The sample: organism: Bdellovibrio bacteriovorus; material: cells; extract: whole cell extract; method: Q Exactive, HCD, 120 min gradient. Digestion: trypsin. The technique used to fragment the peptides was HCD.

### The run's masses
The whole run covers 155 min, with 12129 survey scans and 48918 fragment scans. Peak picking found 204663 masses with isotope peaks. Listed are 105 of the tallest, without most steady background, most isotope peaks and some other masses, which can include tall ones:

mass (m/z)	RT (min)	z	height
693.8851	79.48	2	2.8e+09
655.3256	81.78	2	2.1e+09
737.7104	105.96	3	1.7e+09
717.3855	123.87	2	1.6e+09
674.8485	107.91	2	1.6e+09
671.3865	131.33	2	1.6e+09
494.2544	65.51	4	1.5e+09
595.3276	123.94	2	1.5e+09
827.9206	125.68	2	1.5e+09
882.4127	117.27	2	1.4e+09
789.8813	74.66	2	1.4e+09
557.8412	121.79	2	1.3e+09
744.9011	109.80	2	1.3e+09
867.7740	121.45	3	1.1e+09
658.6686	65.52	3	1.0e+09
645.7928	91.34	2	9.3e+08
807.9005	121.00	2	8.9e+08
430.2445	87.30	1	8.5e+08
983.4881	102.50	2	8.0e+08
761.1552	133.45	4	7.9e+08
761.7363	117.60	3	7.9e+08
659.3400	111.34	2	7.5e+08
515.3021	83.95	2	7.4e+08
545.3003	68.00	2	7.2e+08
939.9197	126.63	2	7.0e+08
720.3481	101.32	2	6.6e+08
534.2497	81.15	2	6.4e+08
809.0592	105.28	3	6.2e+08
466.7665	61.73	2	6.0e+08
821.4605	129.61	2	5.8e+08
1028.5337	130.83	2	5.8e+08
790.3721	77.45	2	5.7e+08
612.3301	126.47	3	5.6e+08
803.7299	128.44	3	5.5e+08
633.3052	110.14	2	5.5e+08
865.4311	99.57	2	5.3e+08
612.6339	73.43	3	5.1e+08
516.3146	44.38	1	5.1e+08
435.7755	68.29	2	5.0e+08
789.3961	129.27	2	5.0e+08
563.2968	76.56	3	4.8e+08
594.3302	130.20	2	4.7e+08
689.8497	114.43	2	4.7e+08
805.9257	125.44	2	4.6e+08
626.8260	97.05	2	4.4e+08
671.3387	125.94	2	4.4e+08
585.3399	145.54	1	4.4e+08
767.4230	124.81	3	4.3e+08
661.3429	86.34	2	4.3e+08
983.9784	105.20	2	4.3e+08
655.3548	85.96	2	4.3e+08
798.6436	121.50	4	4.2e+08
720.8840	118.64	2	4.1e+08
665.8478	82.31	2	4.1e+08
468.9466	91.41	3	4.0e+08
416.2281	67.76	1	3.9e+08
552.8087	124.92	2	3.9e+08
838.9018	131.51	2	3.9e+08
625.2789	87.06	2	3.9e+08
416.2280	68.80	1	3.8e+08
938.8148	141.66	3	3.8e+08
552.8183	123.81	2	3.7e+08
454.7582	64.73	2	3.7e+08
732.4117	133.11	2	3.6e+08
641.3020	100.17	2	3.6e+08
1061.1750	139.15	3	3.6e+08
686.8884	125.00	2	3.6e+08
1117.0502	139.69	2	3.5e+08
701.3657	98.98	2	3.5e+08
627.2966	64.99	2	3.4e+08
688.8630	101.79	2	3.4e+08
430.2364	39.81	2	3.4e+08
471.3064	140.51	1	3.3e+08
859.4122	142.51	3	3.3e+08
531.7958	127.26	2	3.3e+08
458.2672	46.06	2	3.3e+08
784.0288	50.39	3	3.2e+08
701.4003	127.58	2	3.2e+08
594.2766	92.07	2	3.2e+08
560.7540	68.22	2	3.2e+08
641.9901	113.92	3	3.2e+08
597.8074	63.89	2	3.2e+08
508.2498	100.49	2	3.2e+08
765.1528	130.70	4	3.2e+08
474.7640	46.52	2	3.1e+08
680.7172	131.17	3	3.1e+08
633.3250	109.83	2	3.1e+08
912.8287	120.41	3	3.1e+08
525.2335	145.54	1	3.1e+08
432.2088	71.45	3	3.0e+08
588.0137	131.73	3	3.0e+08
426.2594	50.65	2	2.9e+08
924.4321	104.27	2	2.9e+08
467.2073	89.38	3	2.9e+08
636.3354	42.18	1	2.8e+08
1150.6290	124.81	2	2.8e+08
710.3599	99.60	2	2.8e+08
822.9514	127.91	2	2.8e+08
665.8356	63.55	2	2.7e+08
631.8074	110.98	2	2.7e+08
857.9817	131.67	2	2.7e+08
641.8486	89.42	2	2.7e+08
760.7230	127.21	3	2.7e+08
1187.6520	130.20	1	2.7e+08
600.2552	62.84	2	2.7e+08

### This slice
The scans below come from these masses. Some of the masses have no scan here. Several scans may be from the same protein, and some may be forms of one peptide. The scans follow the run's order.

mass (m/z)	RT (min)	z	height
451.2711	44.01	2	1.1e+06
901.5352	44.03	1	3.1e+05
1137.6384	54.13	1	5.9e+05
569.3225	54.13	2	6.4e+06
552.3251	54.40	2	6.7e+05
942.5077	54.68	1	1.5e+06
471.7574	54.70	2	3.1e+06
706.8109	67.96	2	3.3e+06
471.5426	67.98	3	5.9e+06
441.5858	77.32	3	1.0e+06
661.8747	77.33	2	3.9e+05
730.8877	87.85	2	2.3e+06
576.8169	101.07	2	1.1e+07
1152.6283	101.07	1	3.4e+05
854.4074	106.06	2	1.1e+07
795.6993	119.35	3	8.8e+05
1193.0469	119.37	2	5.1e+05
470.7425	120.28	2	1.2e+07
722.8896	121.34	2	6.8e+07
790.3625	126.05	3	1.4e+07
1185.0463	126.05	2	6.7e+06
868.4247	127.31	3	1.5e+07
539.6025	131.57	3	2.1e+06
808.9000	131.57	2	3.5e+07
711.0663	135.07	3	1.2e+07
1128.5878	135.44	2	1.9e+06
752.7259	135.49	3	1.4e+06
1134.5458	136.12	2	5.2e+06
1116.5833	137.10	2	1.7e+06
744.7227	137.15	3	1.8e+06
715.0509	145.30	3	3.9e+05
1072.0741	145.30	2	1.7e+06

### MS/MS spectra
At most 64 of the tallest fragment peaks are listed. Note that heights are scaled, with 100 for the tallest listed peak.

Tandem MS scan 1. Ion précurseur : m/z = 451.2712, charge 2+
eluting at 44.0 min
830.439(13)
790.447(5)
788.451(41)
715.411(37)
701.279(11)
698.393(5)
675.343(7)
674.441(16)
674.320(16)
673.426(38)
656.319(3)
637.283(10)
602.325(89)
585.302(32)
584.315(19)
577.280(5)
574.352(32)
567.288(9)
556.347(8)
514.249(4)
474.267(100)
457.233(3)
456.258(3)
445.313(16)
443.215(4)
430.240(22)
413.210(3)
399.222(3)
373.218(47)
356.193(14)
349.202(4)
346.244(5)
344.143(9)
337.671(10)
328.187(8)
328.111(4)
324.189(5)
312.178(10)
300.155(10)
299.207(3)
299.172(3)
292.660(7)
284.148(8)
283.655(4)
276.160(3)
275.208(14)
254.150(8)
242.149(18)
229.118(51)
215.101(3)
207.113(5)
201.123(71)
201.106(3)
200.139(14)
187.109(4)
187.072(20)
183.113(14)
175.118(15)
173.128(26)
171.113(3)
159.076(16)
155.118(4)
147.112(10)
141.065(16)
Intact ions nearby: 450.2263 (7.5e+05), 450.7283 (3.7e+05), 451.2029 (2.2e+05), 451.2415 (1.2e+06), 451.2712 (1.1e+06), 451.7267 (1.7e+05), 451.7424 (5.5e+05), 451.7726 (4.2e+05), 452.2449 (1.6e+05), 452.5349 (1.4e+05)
Call: LDVEVAKK
Assignment confidence: confident, 99%
Fragment matches: 147.112 y1 | 201.123 a2 | 229.118 b2 | 275.208 y2 | 299.207 int. VAK | 328.187 b3 | 344.143 int. DVE | 346.244 y3 | 399.222 int. VEVA | 443.215 int. DVEV | 445.313 y4 | 457.233 b4 | 556.347 y5-H2O | 574.352 y5 | 673.426 y6 | 788.451 y7
Likely co-fragmented peptide: ADLQTPTR/2 at m/z 451.24, with 175.118 y1 | 187.072 b2 | 300.155 b3 | 373.218 y3 | 474.267 y4 | 602.325 y5 | 715.411 y6 | 830.439 y7

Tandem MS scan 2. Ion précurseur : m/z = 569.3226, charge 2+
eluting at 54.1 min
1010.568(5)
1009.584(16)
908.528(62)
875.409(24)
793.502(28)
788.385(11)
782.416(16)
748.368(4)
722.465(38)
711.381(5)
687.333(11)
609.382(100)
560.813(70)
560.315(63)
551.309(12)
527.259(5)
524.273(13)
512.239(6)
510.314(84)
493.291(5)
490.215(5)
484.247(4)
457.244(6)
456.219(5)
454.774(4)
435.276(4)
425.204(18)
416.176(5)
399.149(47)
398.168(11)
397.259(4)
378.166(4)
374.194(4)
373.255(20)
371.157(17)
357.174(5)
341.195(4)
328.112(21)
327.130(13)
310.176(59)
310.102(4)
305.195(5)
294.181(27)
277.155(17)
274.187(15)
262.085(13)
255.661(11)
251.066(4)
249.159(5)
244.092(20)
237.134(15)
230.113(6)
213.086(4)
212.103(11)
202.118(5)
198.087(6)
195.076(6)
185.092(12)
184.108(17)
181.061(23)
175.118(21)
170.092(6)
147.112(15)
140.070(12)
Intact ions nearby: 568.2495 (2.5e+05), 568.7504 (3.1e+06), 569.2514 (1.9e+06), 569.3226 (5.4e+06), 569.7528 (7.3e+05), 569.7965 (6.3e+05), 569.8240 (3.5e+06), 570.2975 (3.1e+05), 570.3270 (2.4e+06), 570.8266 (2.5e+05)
Call: QTDAIVHVVR
Assignment confidence: confident, 99%
Fragment matches: 175.118 y1 | 202.118 a2 | 212.103 b2-H2O | 213.086 b2-NH3 | 230.113 b2 | 237.134 int. VH | 274.187 y2 | 305.195 y5++ | 327.130 b3-H2O | 328.112 b3-NH3 | 373.255 y3 | 374.194 b7-H2O++ | 397.259 y7++ | 398.168 b4-H2O | 399.149 b4-NH3 | 416.176 b4 | 493.291 y4-NH3 | 510.314 y4 | 512.239 b5-NH3 | 560.315 prec-H2O++ | 560.813 prec-NH3++ | 609.382 y5 | 722.465 y6 | 748.368 b7-NH3 | 793.502 y7 | 908.528 y8 | 1009.584 y9
Likely co-fragmented peptide: NM[Oxidation]STYVDYK/2 at m/z 568.75, with 147.112 y1 | 262.085 b2 | 310.176 y2 | 425.204 y3 | 524.273 y4 | 687.333 y5 | 788.385 y6 | 875.409 y7

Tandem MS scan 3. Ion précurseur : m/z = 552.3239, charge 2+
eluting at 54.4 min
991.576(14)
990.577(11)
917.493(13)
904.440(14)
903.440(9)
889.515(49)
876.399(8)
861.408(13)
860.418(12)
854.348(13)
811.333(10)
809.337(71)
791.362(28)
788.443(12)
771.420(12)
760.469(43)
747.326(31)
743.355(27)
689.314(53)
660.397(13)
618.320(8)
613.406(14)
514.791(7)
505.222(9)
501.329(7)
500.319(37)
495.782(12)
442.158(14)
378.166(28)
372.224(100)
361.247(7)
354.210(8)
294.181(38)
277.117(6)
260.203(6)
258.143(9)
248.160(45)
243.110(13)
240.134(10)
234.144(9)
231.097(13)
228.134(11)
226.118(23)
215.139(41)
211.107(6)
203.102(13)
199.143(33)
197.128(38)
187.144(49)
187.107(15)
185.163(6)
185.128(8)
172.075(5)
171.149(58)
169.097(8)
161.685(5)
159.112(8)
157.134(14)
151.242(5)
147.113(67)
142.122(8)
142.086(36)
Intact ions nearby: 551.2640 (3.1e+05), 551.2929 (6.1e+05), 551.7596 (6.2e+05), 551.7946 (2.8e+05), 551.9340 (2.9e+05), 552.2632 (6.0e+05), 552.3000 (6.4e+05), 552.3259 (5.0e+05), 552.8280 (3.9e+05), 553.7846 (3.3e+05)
Call: ITEFIKPQK
Assignment confidence: probable, 90%
Fragment matches: 147.113 y1 | 187.144 a2 | 197.128 b2-H2O | 215.139 b2 | 258.143 y2-NH3 | 372.224 y3 | 378.166 int. TEF | 495.782 y8++ | 500.319 y4 | 613.406 y5 | 760.469 y6 | 889.515 y7

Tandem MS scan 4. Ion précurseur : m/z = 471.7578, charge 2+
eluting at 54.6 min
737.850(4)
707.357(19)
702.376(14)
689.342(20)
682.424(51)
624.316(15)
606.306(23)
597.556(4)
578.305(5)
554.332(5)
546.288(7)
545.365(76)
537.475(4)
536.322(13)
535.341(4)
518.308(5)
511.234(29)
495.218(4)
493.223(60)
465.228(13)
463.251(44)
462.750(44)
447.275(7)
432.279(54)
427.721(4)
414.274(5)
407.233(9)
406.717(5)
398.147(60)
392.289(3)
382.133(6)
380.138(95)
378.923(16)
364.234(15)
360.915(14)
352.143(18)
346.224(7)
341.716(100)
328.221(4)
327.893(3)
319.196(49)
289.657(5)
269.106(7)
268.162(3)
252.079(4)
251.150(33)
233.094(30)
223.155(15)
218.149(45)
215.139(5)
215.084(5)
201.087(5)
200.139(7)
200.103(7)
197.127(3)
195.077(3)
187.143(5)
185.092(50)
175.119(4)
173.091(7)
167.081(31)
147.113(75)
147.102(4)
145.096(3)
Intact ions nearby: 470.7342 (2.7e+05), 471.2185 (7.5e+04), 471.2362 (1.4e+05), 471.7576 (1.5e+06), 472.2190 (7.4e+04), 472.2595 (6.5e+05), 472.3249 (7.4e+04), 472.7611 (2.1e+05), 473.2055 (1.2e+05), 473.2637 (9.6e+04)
Call: EMHLLTAK
Assignment confidence: confident, 99%
Fragment matches: 145.096 int. TA-CO | 147.113 y1 | 173.091 int. TA | 187.143 int. LT-CO | 197.127 int. LT-H2O | 200.139 y2-H2O | 215.139 int. LT | 218.149 y2 | 223.155 int. HL-CO | 233.094 a2 | 251.150 int. HL | 269.106 int. MH | 319.196 y3 | 328.221 int. LLT | 341.716 y6++ | 364.234 int. HLL | 380.138 b3-H2O | 398.147 b3 | 407.233 y7++ | 414.274 y4-H2O | 432.279 y4 | 462.750 prec-H2O++ | 463.251 prec-H2O++ 13C | 493.223 b4-H2O | 511.234 b4 | 545.365 y5 | 606.306 b5-H2O | 624.316 b5 | 682.424 y6 | 707.357 b6-H2O

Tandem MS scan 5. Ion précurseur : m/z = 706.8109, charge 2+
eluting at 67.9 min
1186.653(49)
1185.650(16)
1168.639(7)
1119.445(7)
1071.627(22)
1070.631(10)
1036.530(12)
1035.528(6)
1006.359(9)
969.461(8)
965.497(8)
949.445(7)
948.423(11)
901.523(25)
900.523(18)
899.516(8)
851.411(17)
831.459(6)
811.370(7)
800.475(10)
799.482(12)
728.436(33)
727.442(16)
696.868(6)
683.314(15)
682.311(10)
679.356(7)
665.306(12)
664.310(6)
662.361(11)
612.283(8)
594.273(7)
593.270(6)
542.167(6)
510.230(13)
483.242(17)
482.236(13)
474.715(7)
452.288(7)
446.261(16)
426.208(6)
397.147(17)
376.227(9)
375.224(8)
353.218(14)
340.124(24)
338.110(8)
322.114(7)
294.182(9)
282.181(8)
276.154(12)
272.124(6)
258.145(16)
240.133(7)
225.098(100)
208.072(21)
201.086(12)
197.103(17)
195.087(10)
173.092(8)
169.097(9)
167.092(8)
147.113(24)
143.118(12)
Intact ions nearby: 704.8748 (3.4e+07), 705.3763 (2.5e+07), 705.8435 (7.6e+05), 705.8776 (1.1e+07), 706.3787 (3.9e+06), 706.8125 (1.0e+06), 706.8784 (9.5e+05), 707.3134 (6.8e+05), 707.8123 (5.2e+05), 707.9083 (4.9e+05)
Call: AETYHC[Carbamidomethyl]EDLFK
Assignment confidence: probable, 90%
Fragment matches: 147.113 y1 | 173.092 a2 | 201.086 b2 | 294.182 y2 | 474.715 y7++ | 811.370 y6 | 948.423 y7 | 1006.359 b8 | 1119.445 b9

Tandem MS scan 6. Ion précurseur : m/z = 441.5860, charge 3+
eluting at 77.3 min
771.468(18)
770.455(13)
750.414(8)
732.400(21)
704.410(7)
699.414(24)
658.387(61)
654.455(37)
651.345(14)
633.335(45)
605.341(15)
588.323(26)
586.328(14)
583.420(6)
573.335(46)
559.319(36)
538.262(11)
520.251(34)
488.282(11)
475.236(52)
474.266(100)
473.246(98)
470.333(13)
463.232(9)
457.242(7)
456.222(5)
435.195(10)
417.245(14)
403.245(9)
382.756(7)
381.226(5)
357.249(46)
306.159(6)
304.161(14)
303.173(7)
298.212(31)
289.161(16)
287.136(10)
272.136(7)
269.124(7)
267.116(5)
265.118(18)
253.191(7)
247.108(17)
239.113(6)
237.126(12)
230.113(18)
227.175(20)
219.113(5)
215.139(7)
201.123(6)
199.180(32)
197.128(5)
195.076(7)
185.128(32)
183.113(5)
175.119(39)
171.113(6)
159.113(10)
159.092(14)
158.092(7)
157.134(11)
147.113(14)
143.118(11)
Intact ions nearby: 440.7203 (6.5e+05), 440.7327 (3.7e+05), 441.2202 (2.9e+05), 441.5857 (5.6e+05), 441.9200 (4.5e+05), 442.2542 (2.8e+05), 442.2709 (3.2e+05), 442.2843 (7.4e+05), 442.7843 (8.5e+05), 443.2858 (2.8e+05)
Call: EITHGLVVGIER
Assignment confidence: confident, 99%
Fragment matches: 158.092 y1-NH3 | 175.119 y1 | 215.139 a2 | 287.136 y2-NH3 | 304.161 y2 | 417.245 y3 | 457.242 y4-NH3 | 463.232 b4-H2O | 474.266 y4 | 520.251 b5-H2O | 538.262 b5 | 573.335 y5 | 633.335 b6-H2O | 651.345 b6 | 732.400 b7-H2O | 750.414 b7

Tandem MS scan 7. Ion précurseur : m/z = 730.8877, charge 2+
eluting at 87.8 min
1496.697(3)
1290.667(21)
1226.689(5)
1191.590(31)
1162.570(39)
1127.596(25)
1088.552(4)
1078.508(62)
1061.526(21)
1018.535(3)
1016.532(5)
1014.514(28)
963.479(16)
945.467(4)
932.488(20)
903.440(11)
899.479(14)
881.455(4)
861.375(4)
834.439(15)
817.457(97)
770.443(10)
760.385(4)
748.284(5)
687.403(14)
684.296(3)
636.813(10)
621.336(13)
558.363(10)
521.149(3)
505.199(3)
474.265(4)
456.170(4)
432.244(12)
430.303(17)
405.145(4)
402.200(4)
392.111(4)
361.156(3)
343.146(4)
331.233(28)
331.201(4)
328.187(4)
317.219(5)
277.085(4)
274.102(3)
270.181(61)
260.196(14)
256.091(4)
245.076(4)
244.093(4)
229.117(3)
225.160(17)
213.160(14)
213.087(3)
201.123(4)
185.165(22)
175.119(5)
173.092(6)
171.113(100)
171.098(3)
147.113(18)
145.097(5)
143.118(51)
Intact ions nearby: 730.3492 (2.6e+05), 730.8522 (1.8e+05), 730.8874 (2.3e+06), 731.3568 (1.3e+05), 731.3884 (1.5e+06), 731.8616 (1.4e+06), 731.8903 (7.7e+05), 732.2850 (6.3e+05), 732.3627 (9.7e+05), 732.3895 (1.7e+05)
Call: AVVLDEM[Oxidation]EQVALK
Assignment confidence: confident, 99%
Fragment matches: 143.118 a2 | 147.113 y1 | 171.113 b2 | 185.165 int. VL-CO | 201.123 int. LD-CO | 213.160 int. VL | 229.117 int. LD | 245.076 int. DE | 260.196 y2 | 270.181 b3 | 277.085 int. EM[Oxidation] | 328.187 int. VLD | 331.233 y3 | 392.111 int. DEM[Oxidation] | 405.145 int. M[Oxidation]EQ | 430.303 y4 | 505.199 int. LDEM[Oxidation] | 558.363 y5 | 687.403 y6 | 770.443 y7-CH4SO | 834.439 y7 | 899.479 y8-CH4SO | 945.467 y8-H2O | 963.479 y8 | 1014.514 y9-CH4SO | 1078.508 y9 | 1127.596 y10-CH4SO | 1191.590 y10 | 1290.667 y11
Likely co-fragmented peptide: TAQTEDPVFEAVR/2 at m/z 731.86, with 173.092 b2 | 175.119 y1 | 402.200 b4 | 474.265 y4 | 621.336 y5 | 817.457 y7 | 932.488 y8 | 1061.526 y9 | 1162.570 y10

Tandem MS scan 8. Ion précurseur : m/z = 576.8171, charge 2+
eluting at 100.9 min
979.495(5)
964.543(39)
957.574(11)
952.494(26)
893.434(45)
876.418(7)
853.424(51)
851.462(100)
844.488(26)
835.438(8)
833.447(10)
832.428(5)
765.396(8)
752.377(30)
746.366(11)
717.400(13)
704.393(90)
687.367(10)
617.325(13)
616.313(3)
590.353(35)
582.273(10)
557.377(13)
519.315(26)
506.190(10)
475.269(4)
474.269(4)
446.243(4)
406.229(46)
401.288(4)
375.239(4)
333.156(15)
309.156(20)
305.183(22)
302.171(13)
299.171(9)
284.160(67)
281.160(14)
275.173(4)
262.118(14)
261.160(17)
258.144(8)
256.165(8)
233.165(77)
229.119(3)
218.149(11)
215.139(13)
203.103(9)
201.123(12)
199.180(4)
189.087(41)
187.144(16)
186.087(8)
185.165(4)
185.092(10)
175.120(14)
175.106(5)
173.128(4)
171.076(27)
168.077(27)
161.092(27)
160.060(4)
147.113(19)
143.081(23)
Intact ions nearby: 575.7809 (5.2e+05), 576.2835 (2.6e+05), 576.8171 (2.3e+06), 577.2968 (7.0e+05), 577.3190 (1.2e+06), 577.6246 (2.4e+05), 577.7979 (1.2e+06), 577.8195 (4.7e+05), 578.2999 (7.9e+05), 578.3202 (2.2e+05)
Call: STLFNALTSAK
Assignment confidence: confident, 99%
Fragment matches: 147.113 y1 | 161.092 a2 | 171.076 b2-H2O | 186.087 int. NA | 187.144 int. TL-CO | 189.087 b2 | 201.123 y2-NH3 | 215.139 int. TL | 218.149 y2 | 233.165 int. LF-CO | 261.160 int. LF | 262.118 int. FN | 284.160 b3-H2O | 299.171 int. NAL | 302.171 b3 | 305.183 y3 | 333.156 int. FNA | 406.229 y4 | 446.243 int. LFNA | 519.315 y5 | 590.353 y6 | 616.313 b6-H2O | 687.367 y7-NH3 | 704.393 y7 | 833.447 y8-H2O | 851.462 y8 | 964.543 y9

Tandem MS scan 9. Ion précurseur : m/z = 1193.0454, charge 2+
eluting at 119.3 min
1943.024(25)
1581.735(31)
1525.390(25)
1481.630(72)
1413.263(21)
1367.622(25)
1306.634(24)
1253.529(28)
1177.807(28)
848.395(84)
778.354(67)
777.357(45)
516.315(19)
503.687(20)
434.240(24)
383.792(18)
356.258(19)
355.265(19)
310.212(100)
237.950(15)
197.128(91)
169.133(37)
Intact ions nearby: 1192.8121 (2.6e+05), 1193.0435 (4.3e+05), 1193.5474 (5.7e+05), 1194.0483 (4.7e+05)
Call: PVLYAM[Oxidation]NVNDADFAAGGNDWTK
Assignment confidence: probable, 90%
Fragment matches: 169.133 a2 | 197.128 b2 | 310.212 b3 | 434.240 y3 | 777.357 y7 | 848.395 y8 | 1481.630 y14

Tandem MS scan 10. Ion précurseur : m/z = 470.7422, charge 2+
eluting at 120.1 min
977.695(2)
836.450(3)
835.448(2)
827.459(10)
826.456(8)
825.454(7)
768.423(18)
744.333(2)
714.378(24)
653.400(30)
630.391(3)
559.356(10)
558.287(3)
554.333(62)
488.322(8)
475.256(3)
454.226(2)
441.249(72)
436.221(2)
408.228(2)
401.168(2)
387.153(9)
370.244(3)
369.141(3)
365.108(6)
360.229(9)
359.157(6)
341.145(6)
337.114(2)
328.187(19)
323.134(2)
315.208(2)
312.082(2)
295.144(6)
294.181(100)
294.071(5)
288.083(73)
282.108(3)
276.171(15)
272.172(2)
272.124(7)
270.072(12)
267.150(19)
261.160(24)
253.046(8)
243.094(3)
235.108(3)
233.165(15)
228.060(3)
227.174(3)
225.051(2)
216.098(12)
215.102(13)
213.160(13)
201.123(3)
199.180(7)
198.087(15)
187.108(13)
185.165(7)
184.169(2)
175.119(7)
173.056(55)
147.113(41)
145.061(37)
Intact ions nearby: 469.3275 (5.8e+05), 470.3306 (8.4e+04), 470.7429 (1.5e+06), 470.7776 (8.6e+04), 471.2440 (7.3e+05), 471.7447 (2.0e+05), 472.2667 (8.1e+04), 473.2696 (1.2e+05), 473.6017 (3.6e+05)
Call: DGDVLFFK
Assignment confidence: confident, 99%
Fragment matches: 145.061 a2 | 147.113 y1 | 173.056 b2 | 185.165 int. VL-CO | 187.108 int. DV-CO | 213.160 int. VL | 215.102 int. DV | 233.165 int. LF-CO | 261.160 int. LF | 267.150 int. FF-CO | 270.072 b3-H2O | 272.124 int. GDV | 276.171 y2-H2O | 288.083 b3 | 294.181 y2 | 295.144 int. FF | 328.187 int. DVL | 359.157 a4 | 360.229 int. VLF | 369.141 b4-H2O | 387.153 b4 | 408.228 int. LFF | 441.249 y3 | 475.256 int. DVLF | 554.333 y4 | 653.400 y5 | 768.423 y6 | 825.454 y7

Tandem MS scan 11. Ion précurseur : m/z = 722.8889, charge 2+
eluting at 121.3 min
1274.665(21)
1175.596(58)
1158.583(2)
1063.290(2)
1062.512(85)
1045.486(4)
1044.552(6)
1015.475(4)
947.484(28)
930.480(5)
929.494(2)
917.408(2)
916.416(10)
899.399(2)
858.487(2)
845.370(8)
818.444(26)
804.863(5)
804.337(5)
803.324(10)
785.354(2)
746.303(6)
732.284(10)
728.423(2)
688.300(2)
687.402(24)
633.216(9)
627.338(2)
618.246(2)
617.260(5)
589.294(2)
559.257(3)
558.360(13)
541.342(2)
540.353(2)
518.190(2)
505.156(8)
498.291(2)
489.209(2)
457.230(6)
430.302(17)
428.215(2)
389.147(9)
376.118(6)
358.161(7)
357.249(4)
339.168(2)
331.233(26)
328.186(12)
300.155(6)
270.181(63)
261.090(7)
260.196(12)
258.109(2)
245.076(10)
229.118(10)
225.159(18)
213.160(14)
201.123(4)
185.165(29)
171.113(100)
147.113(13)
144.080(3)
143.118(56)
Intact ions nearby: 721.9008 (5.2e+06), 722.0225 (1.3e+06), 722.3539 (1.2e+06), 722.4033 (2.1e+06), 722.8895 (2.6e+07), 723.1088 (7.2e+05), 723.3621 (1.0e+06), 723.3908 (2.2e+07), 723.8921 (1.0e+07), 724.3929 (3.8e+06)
Relative to scan 7, the neutral mass is about 16.00 Da lighter. Recurring here: that scan's b2, b3, y1, y2, y3, y4, y5 and y6. Shifted by that mass: scan 7's y7 to 818.444, y8 to 947.484, y9 to 1062.512, y10 to 1175.596, y11 to 1274.665.
Call: AVVLDEMEQVALK
Assignment confidence: confident, 99%
Fragment matches: 143.118 a2 | 147.113 y1 | 171.113 b2 | 185.165 int. VL-CO | 201.123 int. LD-CO | 213.160 int. VL | 229.118 int. LD | 245.076 int. DE | 258.109 int. EQ | 260.196 y2 | 261.090 int. EM | 270.181 b3 | 328.186 int. VLD | 331.233 y3 | 358.161 int. LDE | 376.118 int. DEM | 389.147 int. MEQ | 428.215 int. EQVA | 430.302 y4 | 457.230 int. VLDE | 498.291 b5 | 505.156 int. DEME | 518.190 int. EMEQ | 558.360 y5 | 627.338 b6 | 687.402 y6 | 818.444 y7 | 947.484 y8 | 1015.475 b9 | 1045.486 y9-NH3 | 1062.512 y9 | 1175.596 y10 | 1274.665 y11

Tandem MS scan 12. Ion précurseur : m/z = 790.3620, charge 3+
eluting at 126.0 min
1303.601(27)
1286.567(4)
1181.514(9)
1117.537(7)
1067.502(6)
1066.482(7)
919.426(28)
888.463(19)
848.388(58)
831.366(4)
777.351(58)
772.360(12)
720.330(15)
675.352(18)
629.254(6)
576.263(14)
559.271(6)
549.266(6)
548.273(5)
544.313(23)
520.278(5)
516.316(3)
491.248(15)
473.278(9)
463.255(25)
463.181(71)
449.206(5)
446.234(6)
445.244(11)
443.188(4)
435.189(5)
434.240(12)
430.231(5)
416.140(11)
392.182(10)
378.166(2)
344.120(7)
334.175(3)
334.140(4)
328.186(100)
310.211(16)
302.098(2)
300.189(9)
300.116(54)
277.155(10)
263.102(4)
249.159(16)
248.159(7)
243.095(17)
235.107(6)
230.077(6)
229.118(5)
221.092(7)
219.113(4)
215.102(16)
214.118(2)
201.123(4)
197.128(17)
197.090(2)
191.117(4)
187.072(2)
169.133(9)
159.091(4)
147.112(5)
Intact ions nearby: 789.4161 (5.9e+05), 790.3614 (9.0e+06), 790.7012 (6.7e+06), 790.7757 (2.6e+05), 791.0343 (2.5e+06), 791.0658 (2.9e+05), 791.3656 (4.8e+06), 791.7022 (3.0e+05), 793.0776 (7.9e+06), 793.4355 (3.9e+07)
Relative to scan 9, this peptide measures about 16.01 Da lighter. Shared peaks include that scan's b2, b3, y3, y7 and y8.
Call: PVLYAMNVNDADFAAGGNDWTK
Assignment confidence: probable, 90%
Fragment matches: 147.112 y1 | 159.091 imm W | 169.133 a2 | 187.072 int. DA | 191.117 int. FA-CO | 197.128 b2 | 214.118 int. NV | 219.113 int. FA | 230.077 int. ND | 235.107 int. YA | 248.159 y2 | 249.159 int. LY-CO | 263.102 int. DF | 277.155 int. LY | 302.098 int. DAD | 310.211 b3 | 334.140 int. ADF | 344.120 int. GGND | 416.140 int. NDAD | 434.240 y3 | 443.188 int. NVND | 473.278 b4 | 516.316 a5 | 544.313 b5 | 549.266 y4 | 675.352 b6 | 720.330 y6 | 777.351 y7 | 831.366 y8-NH3 | 848.388 y8 | 888.463 b8 | 919.426 y9 | 1117.537 b10 | 1181.514 y11 | 1286.567 b12-NH3 | 1303.601 b12

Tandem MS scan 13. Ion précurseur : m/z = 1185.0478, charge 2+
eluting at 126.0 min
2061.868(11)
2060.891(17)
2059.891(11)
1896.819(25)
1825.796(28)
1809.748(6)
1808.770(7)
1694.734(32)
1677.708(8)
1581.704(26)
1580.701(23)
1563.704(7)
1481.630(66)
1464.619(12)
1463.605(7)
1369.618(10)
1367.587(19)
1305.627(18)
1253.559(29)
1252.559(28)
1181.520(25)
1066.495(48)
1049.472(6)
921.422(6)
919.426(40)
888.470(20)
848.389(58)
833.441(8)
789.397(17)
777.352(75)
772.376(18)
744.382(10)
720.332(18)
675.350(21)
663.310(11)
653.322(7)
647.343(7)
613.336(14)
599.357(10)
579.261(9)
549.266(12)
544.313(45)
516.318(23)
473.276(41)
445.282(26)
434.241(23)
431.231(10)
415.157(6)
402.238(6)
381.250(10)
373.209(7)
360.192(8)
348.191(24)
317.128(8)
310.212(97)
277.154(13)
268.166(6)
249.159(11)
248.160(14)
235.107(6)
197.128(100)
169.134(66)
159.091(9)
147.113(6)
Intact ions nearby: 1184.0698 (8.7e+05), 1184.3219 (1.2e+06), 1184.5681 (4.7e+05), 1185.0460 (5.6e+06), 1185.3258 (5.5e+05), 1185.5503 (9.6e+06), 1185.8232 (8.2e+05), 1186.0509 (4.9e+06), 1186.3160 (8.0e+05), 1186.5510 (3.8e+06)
Same neutral mass as scan 12, at another charge and at about the same time. The peaks in common include scan 12's y2, y3, y4, y6, y7, y8, y9 and y11.
Call: PVLYAMNVNDADFAAGGNDWTK
Assignment confidence: confident, 99%
Fragment matches: 147.113 y1 | 159.091 imm W | 169.134 a2 | 197.128 b2 | 235.107 int. YA | 248.160 y2 | 249.159 int. LY-CO | 277.154 int. LY | 310.212 b3 | 317.128 int. AMN | 348.191 int. LYA | 434.241 y3 | 445.282 a4 | 473.276 b4 | 516.318 a5 | 544.313 b5 | 549.266 y4 | 663.310 y5 | 675.350 b6 | 720.332 y6 | 772.376 b7-NH3 | 777.352 y7 | 789.397 b7 | 848.389 y8 | 888.470 b8 | 919.426 y9 | 1049.472 y10-NH3 | 1066.495 y10 | 1181.520 y11 | 1252.559 y12 | 1253.559 y12 13C | 1367.587 y13 | 1481.630 y14 | 1580.701 y15 | 1581.704 y15 13C | 1677.708 y16-NH3 | 1694.734 y16 | 1808.770 y17-NH3 | 1825.796 y17 | 1896.819 y18 | 2059.891 y19 | 2060.891 y19 13C

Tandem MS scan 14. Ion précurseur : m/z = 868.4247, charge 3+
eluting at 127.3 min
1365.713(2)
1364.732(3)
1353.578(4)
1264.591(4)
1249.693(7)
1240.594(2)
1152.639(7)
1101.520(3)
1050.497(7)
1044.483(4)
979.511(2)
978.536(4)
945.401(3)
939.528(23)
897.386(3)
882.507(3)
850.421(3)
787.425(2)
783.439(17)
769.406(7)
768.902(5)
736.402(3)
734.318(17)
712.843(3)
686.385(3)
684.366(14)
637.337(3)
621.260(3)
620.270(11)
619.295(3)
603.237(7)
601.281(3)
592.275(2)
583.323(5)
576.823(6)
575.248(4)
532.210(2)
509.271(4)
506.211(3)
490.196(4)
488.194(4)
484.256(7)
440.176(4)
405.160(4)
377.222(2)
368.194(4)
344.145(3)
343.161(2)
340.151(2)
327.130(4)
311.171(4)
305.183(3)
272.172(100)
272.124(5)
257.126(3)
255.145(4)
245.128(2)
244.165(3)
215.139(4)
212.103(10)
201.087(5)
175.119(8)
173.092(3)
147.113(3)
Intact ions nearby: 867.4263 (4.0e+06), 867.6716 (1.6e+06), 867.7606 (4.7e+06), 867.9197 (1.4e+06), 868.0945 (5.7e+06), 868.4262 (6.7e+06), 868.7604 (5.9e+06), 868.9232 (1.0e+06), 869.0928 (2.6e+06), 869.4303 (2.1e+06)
Call: AEAANYPFC[Carbamidomethyl]TIDPNVGVVTVPDPR isolated at M+1
Assignment confidence: confident, 99%
Fragment matches: 173.092 a2 | 175.119 y1 | 201.087 b2 | 212.103 int. PN | 215.139 int. TI | 245.128 int. PF | 255.145 y2-NH3 | 257.126 int. AAN | 272.124 b3 | 272.172 y2 | 311.171 int. PNV | 327.130 int. DPN | 343.161 b4 | 368.194 int. PNVG | 405.160 int. PFC[Carbamidomethyl] | 440.176 b5-NH3 | 484.256 y4 | 490.196 int. C[Carbamidomethyl]TID | 506.211 int. PFC[Carbamidomethyl]T | 576.823 y11++ | 583.323 y5 | 592.275 a6 | 603.237 b6-NH3 | 619.295 int. PFC[Carbamidomethyl]TI | 620.270 b6 | 684.366 y6 | 734.318 int. PFC[Carbamidomethyl]TID | 783.439 y7 | 882.507 y8 | 939.528 y9 | 1152.639 y11 | 1249.693 y12 | 1353.578 b12

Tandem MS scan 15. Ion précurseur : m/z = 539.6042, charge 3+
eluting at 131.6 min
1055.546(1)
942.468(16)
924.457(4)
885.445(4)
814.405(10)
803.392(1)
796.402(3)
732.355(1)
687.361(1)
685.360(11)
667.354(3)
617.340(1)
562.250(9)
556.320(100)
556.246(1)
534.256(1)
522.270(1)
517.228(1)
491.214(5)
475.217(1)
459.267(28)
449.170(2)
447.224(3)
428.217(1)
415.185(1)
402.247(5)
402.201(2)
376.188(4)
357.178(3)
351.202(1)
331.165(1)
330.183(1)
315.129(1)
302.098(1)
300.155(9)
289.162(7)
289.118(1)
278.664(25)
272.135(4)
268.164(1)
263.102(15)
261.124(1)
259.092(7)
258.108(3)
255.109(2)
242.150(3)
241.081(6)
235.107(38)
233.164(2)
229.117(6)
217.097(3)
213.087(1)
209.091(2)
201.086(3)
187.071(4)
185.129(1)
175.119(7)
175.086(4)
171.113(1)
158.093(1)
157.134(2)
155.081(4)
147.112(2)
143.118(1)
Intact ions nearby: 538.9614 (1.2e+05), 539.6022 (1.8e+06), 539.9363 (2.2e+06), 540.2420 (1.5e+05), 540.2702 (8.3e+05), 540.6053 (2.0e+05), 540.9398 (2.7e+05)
Call: DFLDALGAEEPGLNR
Assignment confidence: confident, 99%
Fragment matches: 143.118 int. LG-CO | 155.081 int. PG | 157.134 int. AL-CO | 158.093 y1-NH3 | 171.113 int. LG | 175.119 y1 | 185.129 int. AL | 187.071 int. DA | 201.086 int. AE | 229.117 int. LD | 235.107 a2 | 241.081 int. EE-H2O | 242.150 int. ALG | 258.108 int. GAE | 259.092 int. EE | 263.102 b2 | 268.164 int. PGL | 272.135 y2-NH3 | 278.664 y5++ | 289.162 y2 | 300.155 int. LDA | 357.178 int. DALG | 376.188 b3 | 402.247 y3 | 447.224 int. FLDA | 459.267 y4 | 491.214 b4 | 534.256 a5 | 556.320 y5 | 562.250 b5 | 667.354 y6-H2O | 685.360 y6 | 732.355 b7 | 796.402 y7-H2O | 803.392 b8 | 814.405 y7 | 885.445 y8 | 924.457 y9-H2O | 942.468 y9 | 1055.546 y10

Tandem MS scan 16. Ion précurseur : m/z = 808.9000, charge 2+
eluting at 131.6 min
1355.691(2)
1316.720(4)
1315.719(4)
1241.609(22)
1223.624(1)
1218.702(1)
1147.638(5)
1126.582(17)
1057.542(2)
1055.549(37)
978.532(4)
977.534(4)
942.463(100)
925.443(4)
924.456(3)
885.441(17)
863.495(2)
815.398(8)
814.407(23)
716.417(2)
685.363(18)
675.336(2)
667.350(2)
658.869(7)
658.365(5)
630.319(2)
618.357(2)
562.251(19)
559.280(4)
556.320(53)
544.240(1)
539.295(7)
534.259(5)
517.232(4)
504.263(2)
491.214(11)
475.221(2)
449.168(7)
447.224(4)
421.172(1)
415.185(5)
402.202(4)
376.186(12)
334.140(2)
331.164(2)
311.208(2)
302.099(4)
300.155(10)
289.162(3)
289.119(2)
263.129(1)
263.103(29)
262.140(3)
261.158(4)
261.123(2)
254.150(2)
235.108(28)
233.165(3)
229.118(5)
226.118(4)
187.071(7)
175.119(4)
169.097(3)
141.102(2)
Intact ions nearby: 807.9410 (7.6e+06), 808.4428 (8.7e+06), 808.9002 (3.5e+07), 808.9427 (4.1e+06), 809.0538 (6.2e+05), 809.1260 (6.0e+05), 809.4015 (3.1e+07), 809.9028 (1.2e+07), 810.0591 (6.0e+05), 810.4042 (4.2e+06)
Same neutral mass as scan 15, at another charge and at about the same time. Recurring here: scan 15's y1, y2, y5, y6, y7, y8, y9 and y10.
Call: DFLDALGAEEPGLNR
Assignment confidence: confident, 99%
Fragment matches: 175.119 y1 | 229.118 int. LD | 233.165 int. FL-CO | 235.108 a2 | 261.158 int. FL | 263.103 b2 | 289.162 y2 | 376.186 b3 | 447.224 int. FLDA | 491.214 b4 | 534.259 a5 | 539.295 y5-NH3 | 544.240 b5-H2O | 556.320 y5 | 562.251 b5 | 667.350 y6-H2O | 675.336 b6 | 685.363 y6 | 814.407 y7 | 885.441 y8 | 924.456 y9-H2O | 925.443 y9-NH3 | 942.463 y9 | 1055.549 y10 | 1126.582 y11 | 1241.609 y12
Likely co-fragmented peptide: EGIPAGLNFVLLEDK/2 at m/z 807.94, with 187.071 b2 | 262.140 y2 | 300.155 b3 | 504.263 y4 | 716.417 y6 | 977.534 y8 | 1147.638 y10 | 1315.719 y12

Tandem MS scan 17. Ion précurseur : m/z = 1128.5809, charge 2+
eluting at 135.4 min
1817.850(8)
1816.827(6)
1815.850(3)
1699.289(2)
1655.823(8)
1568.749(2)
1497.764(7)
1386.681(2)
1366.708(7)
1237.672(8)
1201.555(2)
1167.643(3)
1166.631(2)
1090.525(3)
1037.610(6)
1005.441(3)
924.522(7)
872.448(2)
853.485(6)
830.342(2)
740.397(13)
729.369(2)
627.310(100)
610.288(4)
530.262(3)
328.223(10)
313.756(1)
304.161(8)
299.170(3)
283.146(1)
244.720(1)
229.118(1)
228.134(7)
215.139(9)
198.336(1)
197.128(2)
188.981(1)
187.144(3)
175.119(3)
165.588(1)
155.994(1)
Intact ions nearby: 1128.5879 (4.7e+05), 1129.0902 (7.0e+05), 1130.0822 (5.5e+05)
Call: TILIC[Carbamidomethyl]SAMEAEIALLPPEER
Assignment confidence: confident, 99%
Fragment matches: 175.119 y1 | 187.144 a2 | 197.128 b2-H2O | 215.139 b2 | 304.161 y2 | 328.223 b3 | 530.262 y4 | 610.288 y5-NH3 | 627.310 y5 | 740.397 y6 | 853.485 y7 | 872.448 b8-H2O | 924.522 y8 | 1037.610 y9 | 1090.525 b10 | 1166.631 y10 | 1167.643 y10 13C | 1201.555 b11-H2O | 1237.672 y11 | 1366.708 y12 | 1497.764 y13 | 1655.823 y15 | 1815.850 y16

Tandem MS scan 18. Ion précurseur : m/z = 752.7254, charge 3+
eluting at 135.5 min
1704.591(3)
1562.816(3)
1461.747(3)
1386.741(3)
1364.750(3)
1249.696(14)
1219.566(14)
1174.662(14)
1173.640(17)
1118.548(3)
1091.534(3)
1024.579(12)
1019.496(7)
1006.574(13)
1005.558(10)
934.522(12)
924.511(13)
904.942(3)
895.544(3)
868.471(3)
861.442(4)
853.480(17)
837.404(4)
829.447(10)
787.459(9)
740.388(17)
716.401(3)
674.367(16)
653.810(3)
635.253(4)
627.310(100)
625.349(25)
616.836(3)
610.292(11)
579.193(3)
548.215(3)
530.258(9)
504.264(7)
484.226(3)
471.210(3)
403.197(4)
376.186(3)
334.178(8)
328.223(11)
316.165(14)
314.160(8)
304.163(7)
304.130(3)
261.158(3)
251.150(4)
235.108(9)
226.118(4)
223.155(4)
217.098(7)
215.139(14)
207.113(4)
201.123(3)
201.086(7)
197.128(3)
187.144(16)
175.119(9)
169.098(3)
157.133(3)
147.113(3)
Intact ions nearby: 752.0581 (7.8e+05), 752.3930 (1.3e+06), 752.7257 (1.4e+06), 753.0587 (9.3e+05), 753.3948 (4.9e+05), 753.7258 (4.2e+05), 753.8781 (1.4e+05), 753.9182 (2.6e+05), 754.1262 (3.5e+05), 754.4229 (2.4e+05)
Same neutral mass as scan 17, at another charge and at about the same time. Recurring here: scan 17's b3, y1, y2, y4, y5, y6, y7 and y8.
Call: TILIC[Carbamidomethyl]SAMEAEIALLPPEER
Assignment confidence: confident, 99%
Fragment matches: 175.119 y1 | 187.144 a2 | 197.128 b2-H2O | 201.086 int. EA | 215.139 b2 | 304.163 y2 | 314.160 y5++ | 328.223 b3 | 530.258 y4 | 610.292 y5-NH3 | 627.310 y5 | 740.388 y6 | 853.480 y7 | 924.511 y8 | 1019.496 b9 | 1219.566 b11

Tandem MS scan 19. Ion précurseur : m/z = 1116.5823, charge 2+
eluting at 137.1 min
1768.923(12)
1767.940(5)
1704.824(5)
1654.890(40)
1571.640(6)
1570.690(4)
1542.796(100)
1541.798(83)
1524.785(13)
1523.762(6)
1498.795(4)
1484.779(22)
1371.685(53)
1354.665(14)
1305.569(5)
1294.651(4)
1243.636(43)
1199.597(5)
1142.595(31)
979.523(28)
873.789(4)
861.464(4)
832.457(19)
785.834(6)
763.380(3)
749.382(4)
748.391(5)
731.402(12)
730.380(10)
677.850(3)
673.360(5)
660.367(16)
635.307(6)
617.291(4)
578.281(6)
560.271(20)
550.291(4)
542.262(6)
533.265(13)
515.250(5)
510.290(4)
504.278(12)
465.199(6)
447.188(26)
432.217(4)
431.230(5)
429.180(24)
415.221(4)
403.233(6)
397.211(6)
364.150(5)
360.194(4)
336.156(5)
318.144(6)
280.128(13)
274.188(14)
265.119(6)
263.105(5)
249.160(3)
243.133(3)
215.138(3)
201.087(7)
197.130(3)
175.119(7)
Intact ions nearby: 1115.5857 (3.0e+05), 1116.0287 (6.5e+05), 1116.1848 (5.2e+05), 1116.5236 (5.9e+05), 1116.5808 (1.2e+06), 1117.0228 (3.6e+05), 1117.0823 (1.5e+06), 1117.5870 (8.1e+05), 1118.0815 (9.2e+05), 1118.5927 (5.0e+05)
Call: EAYTLLGLQTYFTAGVTEVR
Assignment confidence: confident, 99%
Fragment matches: 175.119 y1 | 197.130 int. TL-H2O | 201.087 b2 | 215.138 int. TL | 265.119 int. YT | 274.188 y2 | 336.156 a3 | 364.150 b3 | 403.233 y3 | 447.188 b4-H2O | 465.199 b4 | 504.278 y4 | 550.291 a5 | 560.271 b5-H2O | 578.281 b5 | 660.367 y6 | 673.360 b6-H2O | 730.380 b7-H2O | 731.402 y7 | 748.391 b7 | 832.457 y8 | 861.464 b8 | 979.523 y9 | 1142.595 y10 | 1243.636 y11 | 1354.665 y12-NH3 | 1371.685 y12 | 1484.779 y13 | 1524.785 y14-NH3 | 1541.798 y14 | 1542.796 y14 13C | 1654.890 y15 | 1767.940 y16

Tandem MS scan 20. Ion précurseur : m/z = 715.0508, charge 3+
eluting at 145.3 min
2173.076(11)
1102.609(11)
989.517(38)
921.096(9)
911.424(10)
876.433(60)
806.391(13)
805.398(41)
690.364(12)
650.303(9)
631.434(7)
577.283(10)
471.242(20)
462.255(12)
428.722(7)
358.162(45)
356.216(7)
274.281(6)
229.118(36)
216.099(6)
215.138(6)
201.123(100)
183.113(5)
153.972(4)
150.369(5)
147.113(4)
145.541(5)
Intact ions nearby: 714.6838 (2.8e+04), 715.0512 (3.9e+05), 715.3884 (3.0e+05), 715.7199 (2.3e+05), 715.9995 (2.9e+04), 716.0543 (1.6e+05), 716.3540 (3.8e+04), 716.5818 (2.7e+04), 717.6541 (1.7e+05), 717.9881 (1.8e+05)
Call: DIEIINTELLLADLDSVEK
Assignment confidence: confident, 99%
Fragment matches: 147.113 y1 | 201.123 a2 | 216.099 int. NT | 229.118 b2 | 356.216 int. IEI | 358.162 b3 | 462.255 y4 | 471.242 b4 | 577.283 y5 | 690.364 y6 | 805.398 y7 | 876.433 y8 | 911.424 b8-NH3 | 989.517 y9 | 1102.609 y10

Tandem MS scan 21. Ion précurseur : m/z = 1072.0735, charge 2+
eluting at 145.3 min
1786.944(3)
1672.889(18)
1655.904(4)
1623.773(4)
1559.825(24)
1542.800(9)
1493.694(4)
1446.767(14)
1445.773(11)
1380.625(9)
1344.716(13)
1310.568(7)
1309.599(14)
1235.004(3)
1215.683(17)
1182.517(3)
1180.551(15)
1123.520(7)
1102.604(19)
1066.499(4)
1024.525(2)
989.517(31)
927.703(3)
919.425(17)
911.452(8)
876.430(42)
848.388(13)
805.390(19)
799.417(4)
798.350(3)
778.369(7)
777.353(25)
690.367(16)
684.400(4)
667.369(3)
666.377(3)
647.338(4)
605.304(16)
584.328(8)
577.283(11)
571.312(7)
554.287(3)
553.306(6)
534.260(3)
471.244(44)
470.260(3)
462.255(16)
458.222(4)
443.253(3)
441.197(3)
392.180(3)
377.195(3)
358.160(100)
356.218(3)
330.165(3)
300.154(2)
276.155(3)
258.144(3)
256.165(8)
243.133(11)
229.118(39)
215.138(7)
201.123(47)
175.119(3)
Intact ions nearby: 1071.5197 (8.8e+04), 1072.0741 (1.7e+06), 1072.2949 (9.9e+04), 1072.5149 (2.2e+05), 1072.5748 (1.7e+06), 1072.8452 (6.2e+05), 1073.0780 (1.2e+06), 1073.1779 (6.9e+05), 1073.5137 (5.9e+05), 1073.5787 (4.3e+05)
Same neutral mass as scan 20, at another charge and at about the same time. Recurring here: scan 20's b4, y4, y5, y6, y7, y8, y9 and y10.
Call: DIEIINTELLLADLDSVEK
Assignment confidence: confident, 99%
Fragment matches: 201.123 a2 | 215.138 int. IE-CO | 229.118 b2 | 243.133 int. IE | 258.144 y2-H2O | 276.155 y2 | 300.154 int. LAD | 330.165 a3 | 356.218 int. IEI | 358.160 b3 | 443.253 a4 | 458.222 int. INTE | 462.255 y4 | 470.260 int. EIIN | 471.244 b4 | 577.283 y5 | 584.328 b5 | 690.367 y6 | 799.417 b7 | 805.390 y7 | 876.430 y8 | 989.517 y9 | 1024.525 b9-NH3 | 1102.604 y10 | 1215.683 y11 | 1344.716 y12 | 1445.773 y13 | 1446.767 y13 13C | 1542.800 y14-NH3 | 1559.825 y14 | 1672.889 y15

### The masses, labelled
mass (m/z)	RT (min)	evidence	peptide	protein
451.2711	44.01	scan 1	LDVEVAKK	ychF
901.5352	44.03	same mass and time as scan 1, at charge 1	LDVEVAKK	ychF
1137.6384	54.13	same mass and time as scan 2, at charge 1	QTDAIVHVVR	ychF
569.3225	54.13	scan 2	QTDAIVHVVR	ychF
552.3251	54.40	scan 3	ITEFIKPQK	ychF
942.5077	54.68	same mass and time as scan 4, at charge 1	EMHLLTAK	ychF
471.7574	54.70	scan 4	EMHLLTAK	ychF
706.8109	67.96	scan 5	AETYHC[Carbamidomethyl]EDLFK	ychF
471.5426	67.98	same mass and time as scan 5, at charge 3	AETYHC[Carbamidomethyl]EDLFK	ychF
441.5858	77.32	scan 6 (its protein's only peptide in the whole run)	EITHGLVVGIER	kef (rests on one peptide)
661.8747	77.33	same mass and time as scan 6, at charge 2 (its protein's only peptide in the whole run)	EITHGLVVGIER	kef (rests on one peptide)
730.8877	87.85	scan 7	AVVLDEM[Oxidation]EQVALK	ychF
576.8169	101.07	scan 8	STLFNALTSAK	ychF
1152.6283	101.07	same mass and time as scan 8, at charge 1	STLFNALTSAK	ychF
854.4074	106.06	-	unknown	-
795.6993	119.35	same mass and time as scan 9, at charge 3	PVLYAM[Oxidation]NVNDADFAAGGNDWTK	ychF
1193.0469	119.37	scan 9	PVLYAM[Oxidation]NVNDADFAAGGNDWTK	ychF
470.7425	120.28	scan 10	DGDVLFFK	ychF
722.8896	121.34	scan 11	AVVLDEMEQVALK	ychF
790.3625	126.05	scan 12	PVLYAMNVNDADFAAGGNDWTK	ychF
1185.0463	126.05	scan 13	PVLYAMNVNDADFAAGGNDWTK	ychF
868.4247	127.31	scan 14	AEAANYPFC[Carbamidomethyl]TIDPNVGVVTVPDPR isolated at M+1	ychF
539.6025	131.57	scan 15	DFLDALGAEEPGLNR	ychF
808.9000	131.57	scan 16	DFLDALGAEEPGLNR	ychF
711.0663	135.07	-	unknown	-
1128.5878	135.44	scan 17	TILIC[Carbamidomethyl]SAMEAEIALLPPEER	ychF
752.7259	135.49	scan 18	TILIC[Carbamidomethyl]SAMEAEIALLPPEER	ychF
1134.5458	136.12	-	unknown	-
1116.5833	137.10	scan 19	EAYTLLGLQTYFTAGVTEVR	ychF
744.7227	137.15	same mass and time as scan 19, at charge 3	EAYTLLGLQTYFTAGVTEVR	ychF
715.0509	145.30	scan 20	DIEIINTELLLADLDSVEK	ychF
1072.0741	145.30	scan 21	DIEIINTELLLADLDSVEK	ychF

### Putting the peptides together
- Scans 1, 2, 3, 4, 5, 7, 8, 9, 10, 11, 12, 13, 14, 15, 16, 17, 18, 19, 20 and 21: 14 peptides of Ribosome-binding ATPase YchF (ychF, Q6MJR2). These scans cover residues 16-50, 54-62, 96-105, 124-142, 161-168, 181-223, 236-255, 257-271, 275-294, 322-332 and 356-363 of its 366 residues.